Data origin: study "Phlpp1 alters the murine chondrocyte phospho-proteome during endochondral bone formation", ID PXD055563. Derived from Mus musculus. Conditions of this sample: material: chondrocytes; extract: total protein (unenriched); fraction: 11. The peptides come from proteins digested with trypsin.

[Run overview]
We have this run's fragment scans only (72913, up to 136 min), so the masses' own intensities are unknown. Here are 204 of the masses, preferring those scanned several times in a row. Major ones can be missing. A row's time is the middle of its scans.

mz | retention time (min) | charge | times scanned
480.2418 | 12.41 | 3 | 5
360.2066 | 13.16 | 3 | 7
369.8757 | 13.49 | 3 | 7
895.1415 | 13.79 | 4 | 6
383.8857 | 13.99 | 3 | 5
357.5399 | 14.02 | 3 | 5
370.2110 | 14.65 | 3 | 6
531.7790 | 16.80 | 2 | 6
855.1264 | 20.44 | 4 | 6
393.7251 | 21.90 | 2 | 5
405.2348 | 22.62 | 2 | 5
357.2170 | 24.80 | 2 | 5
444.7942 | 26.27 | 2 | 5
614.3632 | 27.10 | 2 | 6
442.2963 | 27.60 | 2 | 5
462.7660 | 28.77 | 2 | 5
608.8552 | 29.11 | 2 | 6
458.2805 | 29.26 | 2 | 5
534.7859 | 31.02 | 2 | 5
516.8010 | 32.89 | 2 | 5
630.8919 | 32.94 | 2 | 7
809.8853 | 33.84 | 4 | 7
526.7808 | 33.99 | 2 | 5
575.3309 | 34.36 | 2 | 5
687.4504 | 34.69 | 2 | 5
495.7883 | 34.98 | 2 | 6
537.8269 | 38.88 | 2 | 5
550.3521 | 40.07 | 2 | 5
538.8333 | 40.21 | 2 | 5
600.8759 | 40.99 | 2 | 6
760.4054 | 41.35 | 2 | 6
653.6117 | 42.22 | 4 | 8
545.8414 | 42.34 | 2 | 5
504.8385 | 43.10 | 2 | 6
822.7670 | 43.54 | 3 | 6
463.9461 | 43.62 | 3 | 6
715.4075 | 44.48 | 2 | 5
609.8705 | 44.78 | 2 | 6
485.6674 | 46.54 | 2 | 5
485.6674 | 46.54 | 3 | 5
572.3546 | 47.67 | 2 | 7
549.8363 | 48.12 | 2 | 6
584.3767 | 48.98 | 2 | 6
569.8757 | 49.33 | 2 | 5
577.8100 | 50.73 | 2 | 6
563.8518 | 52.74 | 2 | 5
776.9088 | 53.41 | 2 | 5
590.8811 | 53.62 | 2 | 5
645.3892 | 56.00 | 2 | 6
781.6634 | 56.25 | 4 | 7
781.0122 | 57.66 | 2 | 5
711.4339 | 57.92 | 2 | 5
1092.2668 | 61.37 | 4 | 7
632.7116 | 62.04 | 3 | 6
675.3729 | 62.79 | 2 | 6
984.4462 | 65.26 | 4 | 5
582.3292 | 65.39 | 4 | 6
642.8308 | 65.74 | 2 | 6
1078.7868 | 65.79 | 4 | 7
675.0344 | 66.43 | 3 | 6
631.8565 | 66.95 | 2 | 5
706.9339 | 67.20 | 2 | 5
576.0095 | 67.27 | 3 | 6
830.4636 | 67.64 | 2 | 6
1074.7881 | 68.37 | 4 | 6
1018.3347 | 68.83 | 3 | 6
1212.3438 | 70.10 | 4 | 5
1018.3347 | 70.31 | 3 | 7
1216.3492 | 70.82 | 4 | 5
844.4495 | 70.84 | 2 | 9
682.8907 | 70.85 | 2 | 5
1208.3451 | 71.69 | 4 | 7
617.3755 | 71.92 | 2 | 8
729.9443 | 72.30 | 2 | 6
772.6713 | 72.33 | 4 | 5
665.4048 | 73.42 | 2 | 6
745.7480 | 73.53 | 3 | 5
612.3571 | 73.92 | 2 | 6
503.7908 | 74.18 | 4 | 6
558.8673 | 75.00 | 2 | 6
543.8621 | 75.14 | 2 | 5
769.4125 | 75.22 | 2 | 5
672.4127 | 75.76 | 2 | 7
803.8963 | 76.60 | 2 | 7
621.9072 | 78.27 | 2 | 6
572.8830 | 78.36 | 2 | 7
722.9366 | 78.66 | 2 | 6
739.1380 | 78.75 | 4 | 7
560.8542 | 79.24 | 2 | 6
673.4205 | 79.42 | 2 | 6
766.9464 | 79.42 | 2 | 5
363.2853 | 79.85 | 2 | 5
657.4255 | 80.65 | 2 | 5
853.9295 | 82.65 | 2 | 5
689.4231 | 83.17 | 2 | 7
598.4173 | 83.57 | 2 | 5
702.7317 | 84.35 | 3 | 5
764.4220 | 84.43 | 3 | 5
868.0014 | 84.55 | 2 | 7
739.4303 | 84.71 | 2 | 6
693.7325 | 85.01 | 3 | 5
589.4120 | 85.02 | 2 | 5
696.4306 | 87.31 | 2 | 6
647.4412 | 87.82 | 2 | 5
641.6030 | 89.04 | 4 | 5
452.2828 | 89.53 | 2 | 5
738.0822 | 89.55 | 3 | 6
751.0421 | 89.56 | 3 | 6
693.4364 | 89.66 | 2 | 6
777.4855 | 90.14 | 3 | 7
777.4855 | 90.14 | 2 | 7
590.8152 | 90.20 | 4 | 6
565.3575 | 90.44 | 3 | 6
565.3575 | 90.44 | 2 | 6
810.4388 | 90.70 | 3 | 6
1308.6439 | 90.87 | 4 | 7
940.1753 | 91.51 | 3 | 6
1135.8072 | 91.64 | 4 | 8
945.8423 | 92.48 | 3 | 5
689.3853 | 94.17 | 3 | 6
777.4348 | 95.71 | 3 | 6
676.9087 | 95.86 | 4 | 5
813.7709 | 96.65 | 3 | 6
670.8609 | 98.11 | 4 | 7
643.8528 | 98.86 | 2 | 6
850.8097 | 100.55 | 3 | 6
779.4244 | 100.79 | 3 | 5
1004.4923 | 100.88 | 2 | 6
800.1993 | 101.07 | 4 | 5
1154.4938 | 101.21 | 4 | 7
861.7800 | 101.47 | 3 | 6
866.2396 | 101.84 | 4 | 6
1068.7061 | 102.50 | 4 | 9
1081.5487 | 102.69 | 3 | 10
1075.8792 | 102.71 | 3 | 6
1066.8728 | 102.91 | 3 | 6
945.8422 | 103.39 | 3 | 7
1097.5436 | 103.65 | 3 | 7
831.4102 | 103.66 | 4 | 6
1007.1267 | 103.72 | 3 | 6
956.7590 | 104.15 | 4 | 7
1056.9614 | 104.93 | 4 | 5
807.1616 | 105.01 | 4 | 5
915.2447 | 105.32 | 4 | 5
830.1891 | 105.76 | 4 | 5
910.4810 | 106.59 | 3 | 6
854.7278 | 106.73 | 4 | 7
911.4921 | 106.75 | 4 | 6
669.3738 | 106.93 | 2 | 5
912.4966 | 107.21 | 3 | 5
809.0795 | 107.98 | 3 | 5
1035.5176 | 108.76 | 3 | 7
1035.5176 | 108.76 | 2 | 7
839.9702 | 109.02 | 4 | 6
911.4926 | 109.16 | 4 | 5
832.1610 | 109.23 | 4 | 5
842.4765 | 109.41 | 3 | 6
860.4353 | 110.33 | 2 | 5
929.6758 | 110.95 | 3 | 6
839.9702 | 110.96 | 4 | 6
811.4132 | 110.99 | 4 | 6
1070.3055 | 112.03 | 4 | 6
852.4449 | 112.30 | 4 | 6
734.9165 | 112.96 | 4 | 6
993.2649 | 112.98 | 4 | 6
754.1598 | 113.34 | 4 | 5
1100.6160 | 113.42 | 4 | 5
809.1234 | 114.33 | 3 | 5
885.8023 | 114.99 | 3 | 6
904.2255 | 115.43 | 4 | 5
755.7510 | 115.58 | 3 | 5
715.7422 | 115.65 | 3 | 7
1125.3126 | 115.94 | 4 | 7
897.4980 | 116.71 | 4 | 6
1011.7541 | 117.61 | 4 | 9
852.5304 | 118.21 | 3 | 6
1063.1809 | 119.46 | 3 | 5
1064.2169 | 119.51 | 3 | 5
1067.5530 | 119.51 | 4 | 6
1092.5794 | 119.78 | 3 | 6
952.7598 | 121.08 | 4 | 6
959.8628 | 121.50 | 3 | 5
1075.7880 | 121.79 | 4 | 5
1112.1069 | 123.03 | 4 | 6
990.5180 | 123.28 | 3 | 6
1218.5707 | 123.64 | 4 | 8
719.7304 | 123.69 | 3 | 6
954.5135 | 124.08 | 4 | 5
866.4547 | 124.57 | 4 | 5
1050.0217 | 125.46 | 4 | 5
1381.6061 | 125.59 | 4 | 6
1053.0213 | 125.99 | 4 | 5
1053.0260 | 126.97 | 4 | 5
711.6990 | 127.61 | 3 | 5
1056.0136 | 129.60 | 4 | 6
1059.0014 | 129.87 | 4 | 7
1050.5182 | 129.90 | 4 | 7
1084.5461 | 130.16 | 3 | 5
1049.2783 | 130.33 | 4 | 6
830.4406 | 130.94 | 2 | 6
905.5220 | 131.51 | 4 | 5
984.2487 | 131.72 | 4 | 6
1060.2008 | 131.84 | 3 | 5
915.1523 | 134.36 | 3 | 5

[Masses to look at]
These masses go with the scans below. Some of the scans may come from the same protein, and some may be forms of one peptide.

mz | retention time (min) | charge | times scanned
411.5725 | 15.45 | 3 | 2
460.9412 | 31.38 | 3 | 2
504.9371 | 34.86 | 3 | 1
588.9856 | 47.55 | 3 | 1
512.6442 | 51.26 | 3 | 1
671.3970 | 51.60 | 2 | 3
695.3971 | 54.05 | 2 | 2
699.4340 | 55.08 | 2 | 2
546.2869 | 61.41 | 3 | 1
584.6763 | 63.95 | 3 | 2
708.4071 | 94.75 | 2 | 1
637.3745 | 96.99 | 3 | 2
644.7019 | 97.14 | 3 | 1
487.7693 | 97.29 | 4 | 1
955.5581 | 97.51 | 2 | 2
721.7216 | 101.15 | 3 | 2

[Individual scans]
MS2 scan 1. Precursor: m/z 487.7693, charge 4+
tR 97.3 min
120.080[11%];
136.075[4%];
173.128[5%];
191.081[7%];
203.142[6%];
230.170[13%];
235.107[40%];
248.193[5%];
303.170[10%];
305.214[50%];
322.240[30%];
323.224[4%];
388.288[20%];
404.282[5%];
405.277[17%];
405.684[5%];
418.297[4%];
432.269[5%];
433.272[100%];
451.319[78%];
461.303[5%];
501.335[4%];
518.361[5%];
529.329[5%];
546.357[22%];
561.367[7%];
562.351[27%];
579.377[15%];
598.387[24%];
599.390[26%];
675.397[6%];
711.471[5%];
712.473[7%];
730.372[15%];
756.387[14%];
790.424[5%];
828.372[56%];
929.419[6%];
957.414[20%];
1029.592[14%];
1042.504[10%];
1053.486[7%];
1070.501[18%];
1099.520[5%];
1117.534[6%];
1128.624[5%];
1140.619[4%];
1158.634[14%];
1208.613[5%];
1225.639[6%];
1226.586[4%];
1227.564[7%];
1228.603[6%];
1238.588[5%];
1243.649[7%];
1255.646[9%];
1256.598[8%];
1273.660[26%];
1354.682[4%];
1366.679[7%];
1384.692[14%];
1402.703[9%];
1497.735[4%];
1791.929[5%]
Candidates, best first:
1) (tmtpro)-QLEDELVSLQK(tmtpro) plus a calcium ion in place of two protons (+37.947 Da), site not determined (prob. 90%)
Peak annotations:
120.080[11%] ?;
136.075[4%] ?;
173.128[5%] ?;
191.081[7%] ?;
203.142[6%] ?;
230.170[13%] ?;
235.107[40%] ?;
248.193[5%] ?;
303.170[10%] ?;
305.214[50%] tag ion;
322.240[30%] ?;
323.224[4%] ?;
388.288[20%] ?;
404.282[5%] ?;
405.277[17%] a1;
405.684[5%] ?;
418.297[4%] ?;
432.269[5%] ?;
433.272[100%] b1;
451.319[78%] y1;
461.303[5%] ?;
501.335[4%] ?;
518.361[5%] a2;
529.329[5%] b2-NH3;
546.357[22%] b2;
561.367[7%] y2-H2O;
562.351[27%] y2-NH3;
579.377[15%] y2;
598.387[24%] ?;
599.390[26%] ?;
675.397[6%] b3;
711.471[5%] ?;
712.473[7%] ?;
730.372[15%] ?;
756.387[14%] ?;
790.424[5%] b4;
828.372[56%] ?;
929.419[6%] a5;
957.414[20%] b5;
1029.592[14%] ?;
1042.504[10%] a6;
1053.486[7%] ?;
1070.501[18%] b6;
1099.520[5%] ?;
1117.534[6%] ?;
1128.624[5%] ?;
1140.619[4%] y7-H2O;
1158.634[14%] y7;
1208.613[5%] ?;
1225.639[6%] ?;
1226.586[4%] ?;
1227.564[7%] ?;
1228.603[6%] a8;
1238.588[5%] b8-H2O;
1243.649[7%] ?;
1255.646[9%] y8-H2O;
1256.598[8%] b8;
1273.660[26%] y8;
1354.682[4%] ?;
1366.679[7%] ?;
1384.692[14%] y9-H2O;
1402.703[9%] y9;
1497.735[4%] b10;
1791.929[5%] ?

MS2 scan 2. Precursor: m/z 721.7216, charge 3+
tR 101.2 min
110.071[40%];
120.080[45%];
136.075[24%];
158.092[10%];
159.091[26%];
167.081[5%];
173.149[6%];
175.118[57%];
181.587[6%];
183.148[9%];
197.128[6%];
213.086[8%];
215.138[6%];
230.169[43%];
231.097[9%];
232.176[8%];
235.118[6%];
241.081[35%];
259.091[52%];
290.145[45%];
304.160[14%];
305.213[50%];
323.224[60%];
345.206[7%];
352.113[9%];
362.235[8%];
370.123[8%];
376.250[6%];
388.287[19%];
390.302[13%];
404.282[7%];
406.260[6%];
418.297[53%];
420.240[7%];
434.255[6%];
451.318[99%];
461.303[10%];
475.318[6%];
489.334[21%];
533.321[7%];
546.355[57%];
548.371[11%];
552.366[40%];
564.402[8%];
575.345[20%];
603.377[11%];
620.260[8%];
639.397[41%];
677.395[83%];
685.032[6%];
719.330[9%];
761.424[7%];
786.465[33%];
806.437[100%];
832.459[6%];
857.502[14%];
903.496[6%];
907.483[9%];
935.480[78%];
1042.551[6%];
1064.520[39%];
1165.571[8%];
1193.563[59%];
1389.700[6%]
Candidates, best first:
1) (tmtpro)-LAGMEEEELAFSTK(tmtpro) (prob. 99%)
Peak annotations:
110.071[40%] ?;
120.080[45%] imm(F);
136.075[24%] ?;
158.092[10%] ?;
159.091[26%] ?;
167.081[5%] ?;
173.149[6%] ?;
175.118[57%] ?;
181.587[6%] ?;
183.148[9%] ?;
197.128[6%] ?;
213.086[8%] ?;
215.138[6%] ?;
230.169[43%] ?;
231.097[9%] int EE-CO;
232.176[8%] ?;
235.118[6%] ?;
241.081[35%] int EE-H2O;
259.091[52%] int EE;
290.145[45%] ?;
304.160[14%] ?;
305.213[50%] tag ion;
323.224[60%] ?;
345.206[7%] ?;
352.113[9%] ?;
362.235[8%] ?;
370.123[8%] ?;
376.250[6%] ?;
388.287[19%] ?;
390.302[13%] a1;
404.282[7%] ?;
406.260[6%] ?;
418.297[53%] b1;
420.240[7%] ?;
434.255[6%] ?;
451.318[99%] y1;
461.303[10%] ?;
475.318[6%] ?;
489.334[21%] b2;
533.321[7%] ?;
546.355[57%] b3;
548.371[11%] ?;
552.366[40%] y2;
564.402[8%] ?;
575.345[20%] ?;
603.377[11%] ?;
620.260[8%] ?;
639.397[41%] y3;
677.395[83%] b4;
685.032[6%] ?;
719.330[9%] ?;
761.424[7%] ?;
786.465[33%] y4;
806.437[100%] b5;
832.459[6%] ?;
857.502[14%] y5;
903.496[6%] ?;
907.483[9%] a6;
935.480[78%] b6;
1042.551[6%] ?;
1064.520[39%] b7;
1165.571[8%] a8;
1193.563[59%] b8;
1389.700[6%] ?

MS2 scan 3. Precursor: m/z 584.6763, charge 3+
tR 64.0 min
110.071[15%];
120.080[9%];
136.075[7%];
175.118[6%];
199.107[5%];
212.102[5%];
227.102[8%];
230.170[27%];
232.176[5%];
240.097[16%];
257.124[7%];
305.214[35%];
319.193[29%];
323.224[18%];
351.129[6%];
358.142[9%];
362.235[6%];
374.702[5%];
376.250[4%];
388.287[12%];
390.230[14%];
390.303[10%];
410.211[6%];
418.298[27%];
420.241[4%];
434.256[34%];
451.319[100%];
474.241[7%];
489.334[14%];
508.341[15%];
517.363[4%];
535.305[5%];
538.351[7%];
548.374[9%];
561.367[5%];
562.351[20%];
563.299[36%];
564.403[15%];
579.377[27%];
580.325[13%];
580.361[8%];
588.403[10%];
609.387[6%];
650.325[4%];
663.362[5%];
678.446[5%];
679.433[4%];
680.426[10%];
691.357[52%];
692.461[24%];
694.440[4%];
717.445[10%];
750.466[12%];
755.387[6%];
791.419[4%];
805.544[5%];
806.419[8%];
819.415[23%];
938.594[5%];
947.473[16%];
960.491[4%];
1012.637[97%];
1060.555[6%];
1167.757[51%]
Candidates, best first:
1) (tmtpro)-EEQQQLLQK(tmtpro) (prob. 99%)
Peak annotations:
110.071[15%] ?;
120.080[9%] ?;
136.075[7%] ?;
175.118[6%] ?;
199.107[5%] ?;
212.102[5%] ?;
227.102[8%] ?;
230.170[27%] ?;
232.176[5%] ?;
240.097[16%] ?;
257.124[7%] ?;
305.214[35%] tag ion;
319.193[29%] ?;
323.224[18%] ?;
351.129[6%] ?;
358.142[9%] ?;
362.235[6%] ?;
374.702[5%] ?;
376.250[4%] ?;
388.287[12%] ?;
390.230[14%] ?;
390.303[10%] ?;
410.211[6%] ?;
418.298[27%] ?;
420.241[4%] ?;
434.256[34%] b1;
451.319[100%] y1;
474.241[7%] ?;
489.334[14%] ?;
508.341[15%] ?;
517.363[4%] ?;
535.305[5%] a2;
538.351[7%] ?;
548.374[9%] ?;
561.367[5%] y2-H2O;
562.351[20%] y2-NH3;
563.299[36%] b2;
564.403[15%] ?;
579.377[27%] y2;
580.325[13%] ?;
580.361[8%] ?;
588.403[10%] ?;
609.387[6%] ?;
650.325[4%] ?;
663.362[5%] a3;
678.446[5%] ?;
679.433[4%] ?;
680.426[10%] ?;
691.357[52%] b3;
692.461[24%] y3;
694.440[4%] ?;
717.445[10%] ?;
750.466[12%] ?;
755.387[6%] ?;
791.419[4%] a4;
805.544[5%] y4;
806.419[8%] ?;
819.415[23%] b4;
938.594[5%] ?;
947.473[16%] b5;
960.491[4%] ?;
1012.637[97%] ?;
1060.555[6%] b6;
1167.757[51%] ?

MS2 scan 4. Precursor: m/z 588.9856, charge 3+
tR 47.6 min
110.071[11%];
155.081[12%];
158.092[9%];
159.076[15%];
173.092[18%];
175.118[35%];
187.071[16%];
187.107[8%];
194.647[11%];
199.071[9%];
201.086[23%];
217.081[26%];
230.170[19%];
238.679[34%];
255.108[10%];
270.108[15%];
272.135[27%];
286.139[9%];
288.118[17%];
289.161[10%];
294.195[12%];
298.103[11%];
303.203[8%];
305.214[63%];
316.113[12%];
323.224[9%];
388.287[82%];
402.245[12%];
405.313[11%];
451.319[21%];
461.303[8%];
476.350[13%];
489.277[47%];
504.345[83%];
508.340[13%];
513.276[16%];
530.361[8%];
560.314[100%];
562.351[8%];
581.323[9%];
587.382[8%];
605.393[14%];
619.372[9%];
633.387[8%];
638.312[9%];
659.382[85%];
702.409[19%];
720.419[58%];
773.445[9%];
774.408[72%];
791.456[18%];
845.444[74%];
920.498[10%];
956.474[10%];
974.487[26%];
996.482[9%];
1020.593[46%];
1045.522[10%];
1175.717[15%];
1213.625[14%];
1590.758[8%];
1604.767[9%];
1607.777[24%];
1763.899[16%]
Candidates, best first:
1) K(tmtpro)ATDAEADVASLNR (prob. 95%)
Peak annotations:
110.071[11%] ?;
155.081[12%] int AT-H2O;
158.092[9%] y1-NH3;
159.076[15%] int AS;
173.092[18%] int AT;
175.118[35%] y1;
187.071[16%] int DA;
187.107[8%] ?;
194.647[11%] ?;
199.071[9%] int TD-H2O;
201.086[23%] int AE;
217.081[26%] int TD;
230.170[19%] ?;
238.679[34%] ?;
255.108[10%] ?;
270.108[15%] int ATD-H2O;
272.135[27%] y2-NH3;
286.139[9%] int ADV;
288.118[17%] int ATD;
289.161[10%] y2;
294.195[12%] b3-H2O++;
298.103[11%] int DAE-H2O;
303.203[8%] b3++;
305.214[63%] tag ion;
316.113[12%] int DAE;
323.224[9%] ?;
388.287[82%] ?;
402.245[12%] y3;
405.313[11%] a1;
451.319[21%] ?;
461.303[8%] ?;
476.350[13%] a2;
489.277[47%] y4;
504.345[83%] b2;
508.340[13%] ?;
513.276[16%] ?;
530.361[8%] ?;
560.314[100%] y5;
562.351[8%] ?;
581.323[9%] ?;
587.382[8%] b3-H2O;
605.393[14%] b3;
619.372[9%] ?;
633.387[8%] ?;
638.312[9%] ?;
659.382[85%] y6;
702.409[19%] b4-H2O;
720.419[58%] b4;
773.445[9%] b5-H2O;
774.408[72%] y7;
791.456[18%] b5;
845.444[74%] y8;
920.498[10%] b6;
956.474[10%] y9-H2O;
974.487[26%] y9;
996.482[9%] ?;
1020.593[46%] ?;
1045.522[10%] y10;
1175.717[15%] ?;
1213.625[14%] ?;
1590.758[8%] ?;
1604.767[9%] ?;
1607.777[24%] ?;
1763.899[16%] ?

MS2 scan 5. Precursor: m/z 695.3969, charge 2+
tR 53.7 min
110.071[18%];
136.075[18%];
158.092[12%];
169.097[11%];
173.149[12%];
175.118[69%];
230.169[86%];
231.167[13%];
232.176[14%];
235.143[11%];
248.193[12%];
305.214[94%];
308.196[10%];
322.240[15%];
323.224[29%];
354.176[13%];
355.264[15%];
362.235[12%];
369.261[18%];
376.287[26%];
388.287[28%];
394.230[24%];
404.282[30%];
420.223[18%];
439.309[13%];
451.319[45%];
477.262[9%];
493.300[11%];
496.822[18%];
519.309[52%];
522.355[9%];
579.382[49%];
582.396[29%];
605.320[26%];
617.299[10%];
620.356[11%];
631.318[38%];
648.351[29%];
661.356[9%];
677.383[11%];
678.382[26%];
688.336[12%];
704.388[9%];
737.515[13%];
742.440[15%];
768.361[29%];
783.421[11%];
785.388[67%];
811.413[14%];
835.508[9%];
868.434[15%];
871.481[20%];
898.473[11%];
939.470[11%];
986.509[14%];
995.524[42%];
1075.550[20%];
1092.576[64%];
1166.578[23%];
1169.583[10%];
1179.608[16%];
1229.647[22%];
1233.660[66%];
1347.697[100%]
Candidates, best first:
1) (tmtpro)-VDEYGAK(tmtpro) (prob. 99%)
Peak annotations:
110.071[18%] ?;
136.075[18%] imm(Y);
158.092[12%] ?;
169.097[11%] ?;
173.149[12%] ?;
175.118[69%] ?;
230.169[86%] ?;
231.167[13%] ?;
232.176[14%] ?;
235.143[11%] ?;
248.193[12%] ?;
305.214[94%] tag ion;
308.196[10%] ?;
322.240[15%] ?;
323.224[29%] ?;
354.176[13%] ?;
355.264[15%] ?;
362.235[12%] ?;
369.261[18%] ?;
376.287[26%] a1;
388.287[28%] ?;
394.230[24%] ?;
404.282[30%] b1;
420.223[18%] ?;
439.309[13%] ?;
451.319[45%] y1;
477.262[9%] ?;
493.300[11%] ?;
496.822[18%] ?;
519.309[52%] b2;
522.355[9%] y2;
579.382[49%] y3;
582.396[29%] ?;
605.320[26%] ?;
617.299[10%] ?;
620.356[11%] a3;
631.318[38%] ?;
648.351[29%] b3;
661.356[9%] ?;
677.383[11%] ?;
678.382[26%] ?;
688.336[12%] ?;
704.388[9%] ?;
737.515[13%] ?;
742.440[15%] y4;
768.361[29%] ?;
783.421[11%] a4;
785.388[67%] ?;
811.413[14%] b4;
835.508[9%] ?;
868.434[15%] b5;
871.481[20%] y5;
898.473[11%] ?;
939.470[11%] b6;
986.509[14%] y6;
995.524[42%] ?;
1075.550[20%] ?;
1092.576[64%] ?;
1166.578[23%] ?;
1169.583[10%] ?;
1179.608[16%] ?;
1229.647[22%] ?;
1233.660[66%] ?;
1347.697[100%] ?

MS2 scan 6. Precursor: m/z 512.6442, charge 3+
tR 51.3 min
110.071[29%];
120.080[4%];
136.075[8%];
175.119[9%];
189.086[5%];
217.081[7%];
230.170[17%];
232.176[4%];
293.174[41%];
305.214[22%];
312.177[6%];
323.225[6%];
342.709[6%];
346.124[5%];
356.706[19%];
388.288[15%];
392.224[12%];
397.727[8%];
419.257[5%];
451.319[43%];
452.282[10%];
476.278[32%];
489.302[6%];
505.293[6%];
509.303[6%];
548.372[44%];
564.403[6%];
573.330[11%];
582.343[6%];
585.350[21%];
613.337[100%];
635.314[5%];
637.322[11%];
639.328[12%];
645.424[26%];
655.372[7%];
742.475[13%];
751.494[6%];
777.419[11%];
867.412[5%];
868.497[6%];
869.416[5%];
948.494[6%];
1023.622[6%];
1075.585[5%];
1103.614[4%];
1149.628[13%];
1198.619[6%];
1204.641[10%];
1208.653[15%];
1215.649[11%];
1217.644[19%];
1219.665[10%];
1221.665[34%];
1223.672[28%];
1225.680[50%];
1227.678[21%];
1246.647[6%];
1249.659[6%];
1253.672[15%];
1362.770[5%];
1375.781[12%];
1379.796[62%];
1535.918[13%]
Candidates, best first:
1) (tmtpro)-FGERPPPK(tmtpro) (prob. 99%)
Peak annotations:
110.071[29%] ?;
120.080[4%] imm(F);
136.075[8%] ?;
175.119[9%] ?;
189.086[5%] ?;
217.081[7%] ?;
230.170[17%] ?;
232.176[4%] ?;
293.174[41%] ?;
305.214[22%] tag ion;
312.177[6%] ?;
323.225[6%] ?;
342.709[6%] ?;
346.124[5%] ?;
356.706[19%] ?;
388.288[15%] ?;
392.224[12%] ?;
397.727[8%] b4++;
419.257[5%] ?;
451.319[43%] y1;
452.282[10%] b1;
476.278[32%] ?;
489.302[6%] ?;
505.293[6%] ?;
509.303[6%] b2;
548.372[44%] y2;
564.403[6%] ?;
573.330[11%] ?;
582.343[6%] ?;
585.350[21%] ?;
613.337[100%] ?;
635.314[5%] ?;
637.322[11%] ?;
639.328[12%] ?;
645.424[26%] y3;
655.372[7%] ?;
742.475[13%] y4;
751.494[6%] ?;
777.419[11%] b4-NH3;
867.412[5%] ?;
868.497[6%] ?;
869.416[5%] ?;
948.494[6%] ?;
1023.622[6%] ?;
1075.585[5%] ?;
1103.614[4%] ?;
1149.628[13%] ?;
1198.619[6%] ?;
1204.641[10%] ?;
1208.653[15%] ?;
1215.649[11%] ?;
1217.644[19%] ?;
1219.665[10%] ?;
1221.665[34%] ?;
1223.672[28%] ?;
1225.680[50%] ?;
1227.678[21%] ?;
1246.647[6%] ?;
1249.659[6%] ?;
1253.672[15%] ?;
1362.770[5%] ?;
1375.781[12%] ?;
1379.796[62%] ?;
1535.918[13%] prec

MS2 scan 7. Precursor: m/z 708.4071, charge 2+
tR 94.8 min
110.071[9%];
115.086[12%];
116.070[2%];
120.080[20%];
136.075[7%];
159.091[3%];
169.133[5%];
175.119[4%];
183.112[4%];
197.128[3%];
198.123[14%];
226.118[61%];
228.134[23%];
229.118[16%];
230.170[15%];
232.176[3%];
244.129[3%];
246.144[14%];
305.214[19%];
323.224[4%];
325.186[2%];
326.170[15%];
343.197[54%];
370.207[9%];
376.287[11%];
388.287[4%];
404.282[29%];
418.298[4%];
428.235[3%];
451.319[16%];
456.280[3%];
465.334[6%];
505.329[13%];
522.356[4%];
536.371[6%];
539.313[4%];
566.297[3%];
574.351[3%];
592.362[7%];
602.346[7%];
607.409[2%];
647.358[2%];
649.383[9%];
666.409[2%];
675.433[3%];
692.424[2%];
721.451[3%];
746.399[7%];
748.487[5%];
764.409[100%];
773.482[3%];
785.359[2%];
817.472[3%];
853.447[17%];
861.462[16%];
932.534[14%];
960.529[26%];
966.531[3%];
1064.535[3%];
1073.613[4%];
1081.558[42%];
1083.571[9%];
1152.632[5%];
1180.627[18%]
Candidates, best first:
1) (tmtpro)-VTSGDPVLPQV (prob. 99%)
Peak annotations:
110.071[9%] ?;
115.086[12%] ?;
116.070[2%] ?;
120.080[20%] ?;
136.075[7%] ?;
159.091[3%] ?;
169.133[5%] int PV-CO;
175.119[4%] ?;
183.112[4%] ?;
197.128[3%] int PV;
198.123[14%] int PQ-CO;
226.118[61%] int PQ;
228.134[23%] y2-H2O;
229.118[16%] y2-NH3;
230.170[15%] ?;
232.176[3%] ?;
244.129[3%] ?;
246.144[14%] y2;
305.214[19%] tag ion;
323.224[4%] ?;
325.186[2%] y3-H2O;
326.170[15%] y3-NH3;
343.197[54%] y3;
370.207[9%] ?;
376.287[11%] a1;
388.287[4%] ?;
404.282[29%] b1;
418.298[4%] ?;
428.235[3%] ?;
451.319[16%] ?;
456.280[3%] y4;
465.334[6%] ?;
505.329[13%] b2;
522.356[4%] ?;
536.371[6%] ?;
539.313[4%] ?;
566.297[3%] ?;
574.351[3%] b3-H2O;
592.362[7%] b3;
602.346[7%] ?;
607.409[2%] ?;
647.358[2%] ?;
649.383[9%] b4;
666.409[2%] ?;
675.433[3%] ?;
692.424[2%] ?;
721.451[3%] ?;
746.399[7%] b5-H2O;
748.487[5%] ?;
764.409[100%] b5;
773.482[3%] ?;
785.359[2%] ?;
817.472[3%] ?;
853.447[17%] ?;
861.462[16%] b6;
932.534[14%] a7;
960.529[26%] b7;
966.531[3%] ?;
1064.535[3%] ?;
1073.613[4%] b8;
1081.558[42%] ?;
1083.571[9%] ?;
1152.632[5%] ?;
1180.627[18%] ?

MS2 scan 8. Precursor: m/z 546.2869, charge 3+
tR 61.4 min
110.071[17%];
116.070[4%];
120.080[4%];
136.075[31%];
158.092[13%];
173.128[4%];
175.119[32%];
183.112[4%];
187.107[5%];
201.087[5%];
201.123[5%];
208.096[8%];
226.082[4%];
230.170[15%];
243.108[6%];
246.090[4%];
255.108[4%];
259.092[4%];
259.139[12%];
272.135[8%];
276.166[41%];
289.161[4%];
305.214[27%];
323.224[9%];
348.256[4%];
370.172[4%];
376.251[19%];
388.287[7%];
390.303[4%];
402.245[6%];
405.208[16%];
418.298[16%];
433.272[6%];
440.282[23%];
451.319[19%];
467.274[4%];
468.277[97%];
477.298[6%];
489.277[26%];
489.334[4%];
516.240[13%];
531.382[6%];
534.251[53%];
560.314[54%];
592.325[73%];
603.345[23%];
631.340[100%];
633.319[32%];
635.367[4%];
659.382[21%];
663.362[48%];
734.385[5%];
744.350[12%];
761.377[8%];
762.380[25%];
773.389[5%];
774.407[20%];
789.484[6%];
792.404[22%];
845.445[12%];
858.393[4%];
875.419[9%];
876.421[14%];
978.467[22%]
Relative to scan 4, this peptide measures about 128.10 Da lighter. Recurring here: that scan's y1, y2, y3, y4, y5, y6, y7 and y8. Moved by the same mass: that scan's b2 to 376.251 (b1 here), b3 to 477.298 (b2 here), b4 to 592.325 (b3 here), b5 to 663.362 (b4 here), b6 to 792.404 (b5 here).
Candidates, best first:
1) (tmtpro)-ATDAEADVASLNR (prob. 99%)
Peak annotations:
110.071[17%] ?;
116.070[4%] ?;
120.080[4%] ?;
136.075[31%] ?;
158.092[13%] y1-NH3;
173.128[4%] ?;
175.119[32%] y1;
183.112[4%] ?;
187.107[5%] ?;
201.087[5%] ?;
201.123[5%] ?;
208.096[8%] ?;
226.082[4%] ?;
230.170[15%] ?;
243.108[6%] ?;
246.090[4%] ?;
255.108[4%] ?;
259.092[4%] ?;
259.139[12%] ?;
272.135[8%] y2-NH3;
276.166[41%] ?;
289.161[4%] y2;
305.214[27%] tag ion;
323.224[9%] ?;
348.256[4%] a1;
370.172[4%] ?;
376.251[19%] b1;
388.287[7%] ?;
390.303[4%] ?;
402.245[6%] y3;
405.208[16%] ?;
418.298[16%] ?;
433.272[6%] ?;
440.282[23%] ?;
451.319[19%] ?;
467.274[4%] ?;
468.277[97%] ?;
477.298[6%] b2;
489.277[26%] y4;
489.334[4%] ?;
516.240[13%] ?;
531.382[6%] ?;
534.251[53%] ?;
560.314[54%] y5;
592.325[73%] b3;
603.345[23%] ?;
631.340[100%] ?;
633.319[32%] ?;
635.367[4%] a4;
659.382[21%] y6;
663.362[48%] b4;
734.385[5%] ?;
744.350[12%] ?;
761.377[8%] ?;
762.380[25%] ?;
773.389[5%] ?;
774.407[20%] y7;
789.484[6%] ?;
792.404[22%] b5;
845.445[12%] y8;
858.393[4%] ?;
875.419[9%] ?;
876.421[14%] ?;
978.467[22%] b7

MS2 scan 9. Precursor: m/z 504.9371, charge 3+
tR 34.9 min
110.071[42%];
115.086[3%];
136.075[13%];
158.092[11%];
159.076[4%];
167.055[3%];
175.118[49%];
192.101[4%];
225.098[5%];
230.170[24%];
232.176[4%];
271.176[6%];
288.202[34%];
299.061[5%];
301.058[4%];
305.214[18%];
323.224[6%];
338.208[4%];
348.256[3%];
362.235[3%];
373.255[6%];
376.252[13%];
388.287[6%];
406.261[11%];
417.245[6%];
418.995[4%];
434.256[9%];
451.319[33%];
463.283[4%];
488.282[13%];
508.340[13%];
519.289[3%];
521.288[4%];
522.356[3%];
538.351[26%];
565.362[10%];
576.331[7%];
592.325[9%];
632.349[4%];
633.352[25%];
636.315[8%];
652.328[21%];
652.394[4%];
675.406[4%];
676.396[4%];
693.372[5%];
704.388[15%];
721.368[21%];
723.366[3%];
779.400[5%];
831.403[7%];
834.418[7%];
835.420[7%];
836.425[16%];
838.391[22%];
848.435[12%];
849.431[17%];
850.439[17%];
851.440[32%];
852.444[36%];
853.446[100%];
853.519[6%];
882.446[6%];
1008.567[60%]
Candidates, best first:
1) (tmtpro)-TMDADHSK(tmtpro) (prob. 99%)
Peak annotations:
110.071[42%] imm(H);
115.086[3%] ?;
136.075[13%] ?;
158.092[11%] ?;
159.076[4%] ?;
167.055[3%] ?;
175.118[49%] ?;
192.101[4%] ?;
225.098[5%] ?;
230.170[24%] ?;
232.176[4%] ?;
271.176[6%] ?;
288.202[34%] ?;
299.061[5%] ?;
301.058[4%] ?;
305.214[18%] tag ion;
323.224[6%] ?;
338.208[4%] y3++;
348.256[3%] ?;
362.235[3%] ?;
373.255[6%] ?;
376.252[13%] ?;
388.287[6%] ?;
406.261[11%] b1;
417.245[6%] ?;
418.995[4%] ?;
434.256[9%] ?;
451.319[33%] y1;
463.283[4%] ?;
488.282[13%] ?;
508.340[13%] ?;
519.289[3%] b2-H2O;
521.288[4%] ?;
522.356[3%] ?;
538.351[26%] y2;
565.362[10%] ?;
576.331[7%] ?;
592.325[9%] ?;
632.349[4%] ?;
633.352[25%] ?;
636.315[8%] ?;
652.328[21%] b3;
652.394[4%] ?;
675.406[4%] y3;
676.396[4%] ?;
693.372[5%] ?;
704.388[15%] ?;
721.368[21%] ?;
723.366[3%] b4;
779.400[5%] ?;
831.403[7%] ?;
834.418[7%] ?;
835.420[7%] ?;
836.425[16%] ?;
838.391[22%] b5;
848.435[12%] ?;
849.431[17%] ?;
850.439[17%] ?;
851.440[32%] ?;
852.444[36%] ?;
853.446[100%] ?;
853.519[6%] ?;
882.446[6%] ?;
1008.567[60%] ?

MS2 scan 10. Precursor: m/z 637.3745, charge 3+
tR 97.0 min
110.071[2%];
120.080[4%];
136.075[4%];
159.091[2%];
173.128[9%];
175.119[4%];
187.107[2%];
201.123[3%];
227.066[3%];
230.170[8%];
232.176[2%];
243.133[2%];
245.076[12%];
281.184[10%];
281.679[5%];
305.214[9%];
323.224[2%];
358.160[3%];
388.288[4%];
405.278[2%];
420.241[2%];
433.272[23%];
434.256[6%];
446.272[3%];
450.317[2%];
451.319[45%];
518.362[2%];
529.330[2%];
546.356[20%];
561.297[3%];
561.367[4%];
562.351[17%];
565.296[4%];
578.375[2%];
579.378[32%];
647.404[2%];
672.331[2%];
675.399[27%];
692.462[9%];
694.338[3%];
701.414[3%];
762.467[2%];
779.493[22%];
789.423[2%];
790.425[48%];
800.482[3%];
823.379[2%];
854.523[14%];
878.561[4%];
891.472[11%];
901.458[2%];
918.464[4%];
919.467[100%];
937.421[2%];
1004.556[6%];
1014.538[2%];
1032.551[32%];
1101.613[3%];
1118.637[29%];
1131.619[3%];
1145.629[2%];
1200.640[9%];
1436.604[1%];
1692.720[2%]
Compared with scan 1, this peptide measures about 37.95 Da lighter. The peaks in common include that scan's b1, b2, b3, b4, y1 and y2. Shifted by that mass: that scan's b5 to 919.467, b6 to 1032.551.
Candidates, best first:
1) (tmtpro)-QLEDELVSLQK(tmtpro) (prob. 99%)
Peak annotations:
110.071[2%] ?;
120.080[4%] ?;
136.075[4%] ?;
159.091[2%] ?;
173.128[9%] int SL-CO;
175.119[4%] ?;
187.107[2%] int VS;
201.123[3%] int SL;
227.066[3%] int ED-H2O;
230.170[8%] ?;
232.176[2%] ?;
243.133[2%] int LE;
245.076[12%] int ED;
281.184[10%] ?;
281.679[5%] y2-NH3++;
305.214[9%] tag ion;
323.224[2%] ?;
358.160[3%] int LED;
388.288[4%] ?;
405.278[2%] a1;
420.241[2%] ?;
433.272[23%] b1;
434.256[6%] ?;
446.272[3%] ?;
450.317[2%] ?;
451.319[45%] y1;
518.362[2%] a2;
529.330[2%] b2-NH3;
546.356[20%] b2;
561.297[3%] ?;
561.367[4%] y2-H2O;
562.351[17%] y2-NH3;
565.296[4%] ?;
578.375[2%] ?;
579.378[32%] y2;
647.404[2%] a3;
672.331[2%] ?;
675.399[27%] b3;
692.462[9%] y3;
694.338[3%] ?;
701.414[3%] ?;
762.467[2%] y4-NH3;
779.493[22%] y4;
789.423[2%] ?;
790.425[48%] b4;
800.482[3%] ?;
823.379[2%] ?;
854.523[14%] ?;
878.561[4%] y5;
891.472[11%] a5;
901.458[2%] b5-H2O;
918.464[4%] ?;
919.467[100%] b5;
937.421[2%] ?;
1004.556[6%] a6;
1014.538[2%] b6-H2O;
1032.551[32%] b6;
1101.613[3%] ?;
1118.637[29%] ?;
1131.619[3%] b7;
1145.629[2%] ?;
1200.640[9%] b8-H2O;
1436.604[1%] ?;
1692.720[2%] ?

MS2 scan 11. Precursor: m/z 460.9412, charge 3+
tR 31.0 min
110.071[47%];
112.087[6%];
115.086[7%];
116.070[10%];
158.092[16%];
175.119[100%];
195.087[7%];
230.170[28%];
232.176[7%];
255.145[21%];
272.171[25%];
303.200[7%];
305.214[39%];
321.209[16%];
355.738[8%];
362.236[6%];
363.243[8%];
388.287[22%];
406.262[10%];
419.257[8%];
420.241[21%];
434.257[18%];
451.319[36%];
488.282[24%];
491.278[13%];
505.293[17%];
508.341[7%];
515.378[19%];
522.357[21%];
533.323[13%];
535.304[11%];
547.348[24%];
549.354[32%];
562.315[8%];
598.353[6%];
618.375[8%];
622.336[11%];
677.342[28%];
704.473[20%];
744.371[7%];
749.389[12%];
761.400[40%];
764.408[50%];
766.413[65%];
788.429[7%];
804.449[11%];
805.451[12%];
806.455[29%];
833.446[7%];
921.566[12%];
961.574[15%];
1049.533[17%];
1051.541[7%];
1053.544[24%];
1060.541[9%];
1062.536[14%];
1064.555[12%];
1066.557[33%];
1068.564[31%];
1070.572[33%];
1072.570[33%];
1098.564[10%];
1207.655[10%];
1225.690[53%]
Candidates, best first:
1) (tmtpro)-DAADK(tmtpro)PR (prob. 99%)
Peak annotations:
110.071[47%] ?;
112.087[6%] imm(R-NH3);
115.086[7%] ?;
116.070[10%] ?;
158.092[16%] y1-NH3;
175.119[100%] y1;
195.087[7%] ?;
230.170[28%] ?;
232.176[7%] ?;
255.145[21%] y2-NH3;
272.171[25%] y2;
303.200[7%] ?;
305.214[39%] tag ion;
321.209[16%] ?;
355.738[8%] ?;
362.236[6%] ?;
363.243[8%] ?;
388.287[22%] ?;
406.262[10%] ?;
419.257[8%] ?;
420.241[21%] b1;
434.257[18%] ?;
451.319[36%] ?;
488.282[24%] ?;
491.278[13%] b2;
505.293[17%] ?;
508.341[7%] ?;
515.378[19%] ?;
522.357[21%] ?;
533.323[13%] ?;
535.304[11%] ?;
547.348[24%] ?;
549.354[32%] ?;
562.315[8%] b3;
598.353[6%] ?;
618.375[8%] ?;
622.336[11%] ?;
677.342[28%] b4;
704.473[20%] y3;
744.371[7%] ?;
749.389[12%] ?;
761.400[40%] ?;
764.408[50%] ?;
766.413[65%] ?;
788.429[7%] ?;
804.449[11%] ?;
805.451[12%] ?;
806.455[29%] ?;
833.446[7%] ?;
921.566[12%] ?;
961.574[15%] y6;
1049.533[17%] ?;
1051.541[7%] ?;
1053.544[24%] ?;
1060.541[9%] ?;
1062.536[14%] ?;
1064.555[12%] ?;
1066.557[33%] ?;
1068.564[31%] ?;
1070.572[33%] ?;
1072.570[33%] ?;
1098.564[10%] ?;
1207.655[10%] ?;
1225.690[53%] ?

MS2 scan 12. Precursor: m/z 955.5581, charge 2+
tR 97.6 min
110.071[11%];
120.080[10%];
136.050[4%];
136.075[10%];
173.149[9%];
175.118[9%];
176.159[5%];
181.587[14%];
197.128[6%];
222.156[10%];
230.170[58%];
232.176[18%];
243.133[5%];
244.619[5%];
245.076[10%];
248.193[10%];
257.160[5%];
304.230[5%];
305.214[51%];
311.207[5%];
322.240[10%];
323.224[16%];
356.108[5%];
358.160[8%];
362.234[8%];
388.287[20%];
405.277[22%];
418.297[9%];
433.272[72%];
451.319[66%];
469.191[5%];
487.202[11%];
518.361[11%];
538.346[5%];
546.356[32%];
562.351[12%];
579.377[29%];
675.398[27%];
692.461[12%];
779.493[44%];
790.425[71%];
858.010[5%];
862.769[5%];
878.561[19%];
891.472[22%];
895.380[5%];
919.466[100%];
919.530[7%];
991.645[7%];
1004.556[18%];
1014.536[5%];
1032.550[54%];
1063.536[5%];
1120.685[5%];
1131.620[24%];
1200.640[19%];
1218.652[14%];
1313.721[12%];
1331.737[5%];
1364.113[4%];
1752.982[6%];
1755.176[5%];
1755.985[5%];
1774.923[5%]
The same neutral mass as scan 10, in a different charge state. Recurring here: scan 10's b5, b6, b7, y1, y2, y3, y4 and y5.
Candidates, best first:
1) (tmtpro)-QLEDELVSLQK(tmtpro) (prob. 99%)
Peak annotations:
110.071[11%] ?;
120.080[10%] ?;
136.050[4%] ?;
136.075[10%] ?;
173.149[9%] ?;
175.118[9%] ?;
176.159[5%] ?;
181.587[14%] ?;
197.128[6%] ?;
222.156[10%] ?;
230.170[58%] ?;
232.176[18%] ?;
243.133[5%] int LE;
244.619[5%] ?;
245.076[10%] int ED;
248.193[10%] ?;
257.160[5%] ?;
304.230[5%] ?;
305.214[51%] tag ion;
311.207[5%] ?;
322.240[10%] ?;
323.224[16%] ?;
356.108[5%] ?;
358.160[8%] int LED;
362.234[8%] ?;
388.287[20%] ?;
405.277[22%] a1;
418.297[9%] ?;
433.272[72%] b1;
451.319[66%] y1;
469.191[5%] ?;
487.202[11%] int LEDE;
518.361[11%] a2;
538.346[5%] ?;
546.356[32%] b2;
562.351[12%] y2-NH3;
579.377[29%] y2;
675.398[27%] b3;
692.461[12%] y3;
779.493[44%] y4;
790.425[71%] b4;
858.010[5%] ?;
862.769[5%] ?;
878.561[19%] y5;
891.472[22%] a5;
895.380[5%] ?;
919.466[100%] b5;
919.530[7%] ?;
991.645[7%] y6;
1004.556[18%] a6;
1014.536[5%] b6-H2O;
1032.550[54%] b6;
1063.536[5%] ?;
1120.685[5%] y7;
1131.620[24%] b7;
1200.640[19%] b8-H2O;
1218.652[14%] b8;
1313.721[12%] b9-H2O;
1331.737[5%] b9;
1364.113[4%] ?;
1752.982[6%] ?;
1755.176[5%] ?;
1755.985[5%] ?;
1774.923[5%] ?

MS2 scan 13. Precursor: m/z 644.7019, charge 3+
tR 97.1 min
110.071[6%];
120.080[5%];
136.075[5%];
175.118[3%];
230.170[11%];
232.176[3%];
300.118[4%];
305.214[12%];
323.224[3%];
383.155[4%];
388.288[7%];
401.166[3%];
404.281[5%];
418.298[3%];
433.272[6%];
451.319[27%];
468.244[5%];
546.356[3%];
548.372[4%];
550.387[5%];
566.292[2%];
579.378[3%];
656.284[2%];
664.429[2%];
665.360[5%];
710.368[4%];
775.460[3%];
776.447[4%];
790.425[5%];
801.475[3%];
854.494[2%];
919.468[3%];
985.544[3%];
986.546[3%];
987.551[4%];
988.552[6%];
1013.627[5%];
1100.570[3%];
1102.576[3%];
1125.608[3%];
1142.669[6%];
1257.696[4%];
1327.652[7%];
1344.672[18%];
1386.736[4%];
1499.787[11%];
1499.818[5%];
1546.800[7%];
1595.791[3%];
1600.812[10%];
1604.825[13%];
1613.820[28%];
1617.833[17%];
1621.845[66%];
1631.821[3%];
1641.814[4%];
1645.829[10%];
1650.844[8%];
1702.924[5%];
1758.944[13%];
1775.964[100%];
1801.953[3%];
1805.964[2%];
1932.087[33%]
Candidates, best first: unidentified

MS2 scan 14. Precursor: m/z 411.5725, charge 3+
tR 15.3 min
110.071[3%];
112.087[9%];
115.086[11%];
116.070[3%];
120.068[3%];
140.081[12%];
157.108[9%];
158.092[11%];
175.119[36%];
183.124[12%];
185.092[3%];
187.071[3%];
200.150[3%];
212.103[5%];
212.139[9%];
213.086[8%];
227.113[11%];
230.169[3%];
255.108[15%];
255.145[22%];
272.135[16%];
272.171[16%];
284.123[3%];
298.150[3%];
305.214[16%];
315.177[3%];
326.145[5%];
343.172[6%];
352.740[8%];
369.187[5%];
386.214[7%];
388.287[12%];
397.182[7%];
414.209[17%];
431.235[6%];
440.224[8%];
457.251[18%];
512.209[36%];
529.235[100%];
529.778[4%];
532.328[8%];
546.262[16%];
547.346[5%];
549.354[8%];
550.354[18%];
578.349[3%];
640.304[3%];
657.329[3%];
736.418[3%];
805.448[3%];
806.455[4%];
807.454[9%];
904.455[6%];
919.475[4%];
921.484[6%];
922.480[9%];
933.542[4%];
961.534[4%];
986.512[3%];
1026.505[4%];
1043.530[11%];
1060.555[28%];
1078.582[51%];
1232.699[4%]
Against scan 11, the neutral mass is about 148.11 Da lighter. Recurring here: that scan's y1 and y2. Shifted by that mass: that scan's b1 to 272.135 (b2 here), b2 to 343.172 (b3 here), b3 to 414.209 (b4 here), b4 to 529.235 (b5 here).
Candidates, best first:
1) RDAADK(tmtpro)PR (prob. 99%)
Peak annotations:
110.071[3%] ?;
112.087[9%] imm(R-NH3);
115.086[11%] ?;
116.070[3%] ?;
120.068[3%] ?;
140.081[12%] ?;
157.108[9%] y1-H2O;
158.092[11%] y1-NH3;
175.119[36%] y1;
183.124[12%] ?;
185.092[3%] ?;
187.071[3%] int DA;
200.150[3%] ?;
212.103[5%] ?;
212.139[9%] ?;
213.086[8%] ?;
227.113[11%] ?;
230.169[3%] ?;
255.108[15%] b2-NH3;
255.145[22%] y2-NH3;
272.135[16%] b2;
272.171[16%] y2;
284.123[3%] ?;
298.150[3%] ?;
305.214[16%] tag ion;
315.177[3%] a3;
326.145[5%] b3-NH3;
343.172[6%] b3;
352.740[8%] y3++;
369.187[5%] ?;
386.214[7%] a4;
388.287[12%] ?;
397.182[7%] b4-NH3;
414.209[17%] b4;
431.235[6%] ?;
440.224[8%] ?;
457.251[18%] ?;
512.209[36%] b5-NH3;
529.235[100%] b5;
529.778[4%] ?;
532.328[8%] ?;
546.262[16%] ?;
547.346[5%] ?;
549.354[8%] ?;
550.354[18%] ?;
578.349[3%] ?;
640.304[3%] ?;
657.329[3%] ?;
736.418[3%] ?;
805.448[3%] ?;
806.455[4%] ?;
807.454[9%] ?;
904.455[6%] ?;
919.475[4%] ?;
921.484[6%] ?;
922.480[9%] ?;
933.542[4%] a6;
961.534[4%] b6;
986.512[3%] ?;
1026.505[4%] ?;
1043.530[11%] ?;
1060.555[28%] ?;
1078.582[51%] ?;
1232.699[4%] prec

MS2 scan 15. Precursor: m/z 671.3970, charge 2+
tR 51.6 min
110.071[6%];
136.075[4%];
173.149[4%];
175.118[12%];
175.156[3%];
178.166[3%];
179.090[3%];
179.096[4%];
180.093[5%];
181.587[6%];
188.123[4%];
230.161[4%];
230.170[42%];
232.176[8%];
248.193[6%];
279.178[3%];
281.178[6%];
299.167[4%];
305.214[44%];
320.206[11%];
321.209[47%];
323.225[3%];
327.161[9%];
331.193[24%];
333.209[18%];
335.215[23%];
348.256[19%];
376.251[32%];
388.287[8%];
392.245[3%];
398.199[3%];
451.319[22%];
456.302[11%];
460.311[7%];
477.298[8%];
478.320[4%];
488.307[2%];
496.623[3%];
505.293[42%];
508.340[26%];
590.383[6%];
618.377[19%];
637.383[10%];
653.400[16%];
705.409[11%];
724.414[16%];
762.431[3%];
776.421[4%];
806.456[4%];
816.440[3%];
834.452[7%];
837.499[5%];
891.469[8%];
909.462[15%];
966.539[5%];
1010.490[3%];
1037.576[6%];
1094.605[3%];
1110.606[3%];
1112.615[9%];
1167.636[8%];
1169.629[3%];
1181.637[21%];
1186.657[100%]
Candidates, best first:
1) (tmtpro)-AELSEGK(tmtpro) (prob. 99%)
Peak annotations:
110.071[6%] ?;
136.075[4%] ?;
173.149[4%] ?;
175.118[12%] ?;
175.156[3%] ?;
178.166[3%] ?;
179.090[3%] ?;
179.096[4%] ?;
180.093[5%] ?;
181.587[6%] ?;
188.123[4%] ?;
230.161[4%] ?;
230.170[42%] ?;
232.176[8%] ?;
248.193[6%] ?;
279.178[3%] ?;
281.178[6%] ?;
299.167[4%] ?;
305.214[44%] tag ion;
320.206[11%] ?;
321.209[47%] ?;
323.225[3%] ?;
327.161[9%] ?;
331.193[24%] ?;
333.209[18%] ?;
335.215[23%] ?;
348.256[19%] a1;
376.251[32%] b1;
388.287[8%] ?;
392.245[3%] ?;
398.199[3%] ?;
451.319[22%] y1;
456.302[11%] ?;
460.311[7%] ?;
477.298[8%] a2;
478.320[4%] ?;
488.307[2%] ?;
496.623[3%] ?;
505.293[42%] b2;
508.340[26%] y2;
590.383[6%] a3;
618.377[19%] b3;
637.383[10%] y3;
653.400[16%] ?;
705.409[11%] b4;
724.414[16%] y4;
762.431[3%] ?;
776.421[4%] ?;
806.456[4%] a5;
816.440[3%] b5-H2O;
834.452[7%] b5;
837.499[5%] y5;
891.469[8%] b6;
909.462[15%] ?;
966.539[5%] y6;
1010.490[3%] ?;
1037.576[6%] ?;
1094.605[3%] ?;
1110.606[3%] ?;
1112.615[9%] ?;
1167.636[8%] ?;
1169.629[3%] ?;
1181.637[21%] ?;
1186.657[100%] ?

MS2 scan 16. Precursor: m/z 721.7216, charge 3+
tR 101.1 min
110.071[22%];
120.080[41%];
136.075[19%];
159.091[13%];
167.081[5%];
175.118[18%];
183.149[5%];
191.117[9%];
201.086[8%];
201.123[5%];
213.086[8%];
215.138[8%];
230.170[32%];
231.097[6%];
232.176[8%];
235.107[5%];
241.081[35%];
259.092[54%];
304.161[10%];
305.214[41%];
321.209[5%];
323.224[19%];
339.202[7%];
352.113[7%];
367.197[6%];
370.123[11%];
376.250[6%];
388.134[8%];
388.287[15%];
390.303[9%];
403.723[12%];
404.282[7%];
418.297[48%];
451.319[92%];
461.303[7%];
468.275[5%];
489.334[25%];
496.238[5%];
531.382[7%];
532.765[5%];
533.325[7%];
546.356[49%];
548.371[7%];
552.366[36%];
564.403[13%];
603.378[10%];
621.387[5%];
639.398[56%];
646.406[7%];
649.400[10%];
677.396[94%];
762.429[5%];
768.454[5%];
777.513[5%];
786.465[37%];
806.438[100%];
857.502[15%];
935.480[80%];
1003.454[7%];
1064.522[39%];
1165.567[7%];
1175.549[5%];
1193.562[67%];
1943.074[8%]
The same precursor as scan 2 and at about the same time. Recurring here: scan 2's b6, b7, b8, y1, y2, y3, y4 and y5.
Candidates, best first:
1) (tmtpro)-LAGMEEEELAFSTK(tmtpro) (prob. 99%)
Peak annotations:
110.071[22%] ?;
120.080[41%] imm(F);
136.075[19%] ?;
159.091[13%] ?;
167.081[5%] ?;
175.118[18%] ?;
183.149[5%] ?;
191.117[9%] ?;
201.086[8%] ?;
201.123[5%] ?;
213.086[8%] ?;
215.138[8%] ?;
230.170[32%] ?;
231.097[6%] int EE-CO;
232.176[8%] ?;
235.107[5%] int FS;
241.081[35%] int EE-H2O;
259.092[54%] int EE;
304.161[10%] ?;
305.214[41%] tag ion;
321.209[5%] ?;
323.224[19%] ?;
339.202[7%] ?;
352.113[7%] ?;
367.197[6%] ?;
370.123[11%] int EEE-H2O;
376.250[6%] ?;
388.134[8%] int EEE;
388.287[15%] ?;
390.303[9%] a1;
403.723[12%] ?;
404.282[7%] ?;
418.297[48%] b1;
451.319[92%] y1;
461.303[7%] ?;
468.275[5%] ?;
489.334[25%] b2;
496.238[5%] ?;
531.382[7%] ?;
532.765[5%] ?;
533.325[7%] ?;
546.356[49%] b3;
548.371[7%] ?;
552.366[36%] y2;
564.403[13%] ?;
603.378[10%] ?;
621.387[5%] y3-H2O;
639.398[56%] y3;
646.406[7%] ?;
649.400[10%] a4;
677.396[94%] b4;
762.429[5%] ?;
768.454[5%] y4-H2O;
777.513[5%] ?;
786.465[37%] y4;
806.438[100%] b5;
857.502[15%] y5;
935.480[80%] b6;
1003.454[7%] ?;
1064.522[39%] b7;
1165.567[7%] a8;
1175.549[5%] b8-H2O;
1193.562[67%] b8;
1943.074[8%] ?

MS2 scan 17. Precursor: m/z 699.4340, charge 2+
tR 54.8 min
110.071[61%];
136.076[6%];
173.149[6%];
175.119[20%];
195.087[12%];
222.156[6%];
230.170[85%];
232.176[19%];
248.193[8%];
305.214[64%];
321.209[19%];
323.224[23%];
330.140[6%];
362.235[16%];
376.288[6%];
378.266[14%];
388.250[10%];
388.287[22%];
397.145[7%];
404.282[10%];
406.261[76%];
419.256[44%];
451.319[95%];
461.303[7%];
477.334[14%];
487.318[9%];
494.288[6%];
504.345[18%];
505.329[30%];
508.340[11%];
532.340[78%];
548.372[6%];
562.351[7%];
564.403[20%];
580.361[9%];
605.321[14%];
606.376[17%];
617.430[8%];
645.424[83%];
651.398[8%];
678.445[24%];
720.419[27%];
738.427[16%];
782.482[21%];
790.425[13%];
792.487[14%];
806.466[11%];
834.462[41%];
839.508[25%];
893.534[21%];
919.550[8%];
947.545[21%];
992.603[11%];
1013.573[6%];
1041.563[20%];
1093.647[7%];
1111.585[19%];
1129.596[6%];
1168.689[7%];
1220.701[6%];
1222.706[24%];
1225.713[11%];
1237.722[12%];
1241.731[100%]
Candidates, best first:
1) (tmtpro)-TVTNNLK(tmtpro) (prob. 99%)
Peak annotations:
110.071[61%] ?;
136.076[6%] ?;
173.149[6%] ?;
175.119[20%] ?;
195.087[12%] ?;
222.156[6%] ?;
230.170[85%] ?;
232.176[19%] ?;
248.193[8%] ?;
305.214[64%] tag ion;
321.209[19%] ?;
323.224[23%] ?;
330.140[6%] int TNN;
362.235[16%] ?;
376.288[6%] ?;
378.266[14%] a1;
388.250[10%] ?;
388.287[22%] ?;
397.145[7%] ?;
404.282[10%] ?;
406.261[76%] b1;
419.256[44%] ?;
451.319[95%] y1;
461.303[7%] ?;
477.334[14%] a2;
487.318[9%] b2-H2O;
494.288[6%] ?;
504.345[18%] ?;
505.329[30%] b2;
508.340[11%] ?;
532.340[78%] ?;
548.372[6%] ?;
562.351[7%] ?;
564.403[20%] y2;
580.361[9%] ?;
605.321[14%] ?;
606.376[17%] b3;
617.430[8%] ?;
645.424[83%] ?;
651.398[8%] ?;
678.445[24%] y3;
720.419[27%] b4;
738.427[16%] ?;
782.482[21%] ?;
790.425[13%] ?;
792.487[14%] y4;
806.466[11%] a5;
834.462[41%] b5;
839.508[25%] ?;
893.534[21%] y5;
919.550[8%] a6;
947.545[21%] b6;
992.603[11%] y6;
1013.573[6%] ?;
1041.563[20%] ?;
1093.647[7%] ?;
1111.585[19%] ?;
1129.596[6%] ?;
1168.689[7%] ?;
1220.701[6%] ?;
1222.706[24%] ?;
1225.713[11%] ?;
1237.722[12%] ?;
1241.731[100%] ?
Further peaks fit a co-eluting peptide: (tmtpro)-NIIHGSDSVESAEK(tmtpro)/3 at m/z 698.72, with b2 532.340, y2 580.361, b3 645.424, y3 651.398, y4 738.427, b4 782.482, b5 839.508, b7 1041.563

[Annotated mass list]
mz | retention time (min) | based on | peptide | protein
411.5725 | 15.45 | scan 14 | RDAADK(tmtpro)PR | Cbx3
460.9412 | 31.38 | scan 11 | (tmtpro)-DAADK(tmtpro)PR | Cbx3
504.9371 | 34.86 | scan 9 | (tmtpro)-TMDADHSK(tmtpro) | Med24
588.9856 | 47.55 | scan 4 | K(tmtpro)ATDAEADVASLNR | Tpm1 (or a close relative)
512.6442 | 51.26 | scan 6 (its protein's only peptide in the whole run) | (tmtpro)-FGERPPPK(tmtpro) | Rbpj (rests on one peptide)
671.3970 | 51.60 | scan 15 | (tmtpro)-AELSEGK(tmtpro) | Tpm1
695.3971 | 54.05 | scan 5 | (tmtpro)-VDEYGAK(tmtpro) | Ercc3
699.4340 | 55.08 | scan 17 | (tmtpro)-TVTNNLK(tmtpro) | Tpm1
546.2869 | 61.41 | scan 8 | (tmtpro)-ATDAEADVASLNR | Tpm1 (or a close relative)
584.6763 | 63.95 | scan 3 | (tmtpro)-EEQQQLLQK(tmtpro) | Ercc3
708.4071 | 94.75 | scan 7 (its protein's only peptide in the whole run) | (tmtpro)-VTSGDPVLPQV | Ereg (rests on one peptide)
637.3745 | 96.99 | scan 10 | (tmtpro)-QLEDELVSLQK(tmtpro) | Tpm1
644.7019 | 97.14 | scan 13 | unknown | -
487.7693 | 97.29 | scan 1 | (tmtpro)-QLEDELVSLQK(tmtpro), carrying a calcium ion in place of two protons (+37.947 Da) at an undetermined site | Tpm1
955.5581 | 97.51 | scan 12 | (tmtpro)-QLEDELVSLQK(tmtpro) | Tpm1
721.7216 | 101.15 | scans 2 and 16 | (tmtpro)-LAGMEEEELAFSTK(tmtpro) | Ercc3

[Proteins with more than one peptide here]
- Scans 1, 4, 8, 10, 12, 15 and 17: 5 peptides of Tropomyosin alpha-1 chain (Tpm1, P58771). These scans cover residues 38-48, 77-90, 183-189 and 199-205 of its 284 residues. 2 of the peptides could also come from a close relative.
- Scans 2, 3, 5 and 16: 3 peptides of General transcription and DNA repair factor IIH helicase/translocase subunit XPB (Ercc3, P49135). These scans cover residues 53-59 and 694-716 of its 783 residues.
- Scans 11 and 14: 2 peptides of Chromobox protein homolog 3 (Cbx3, P23198). These scans cover residues 108-115 of its 183 residues.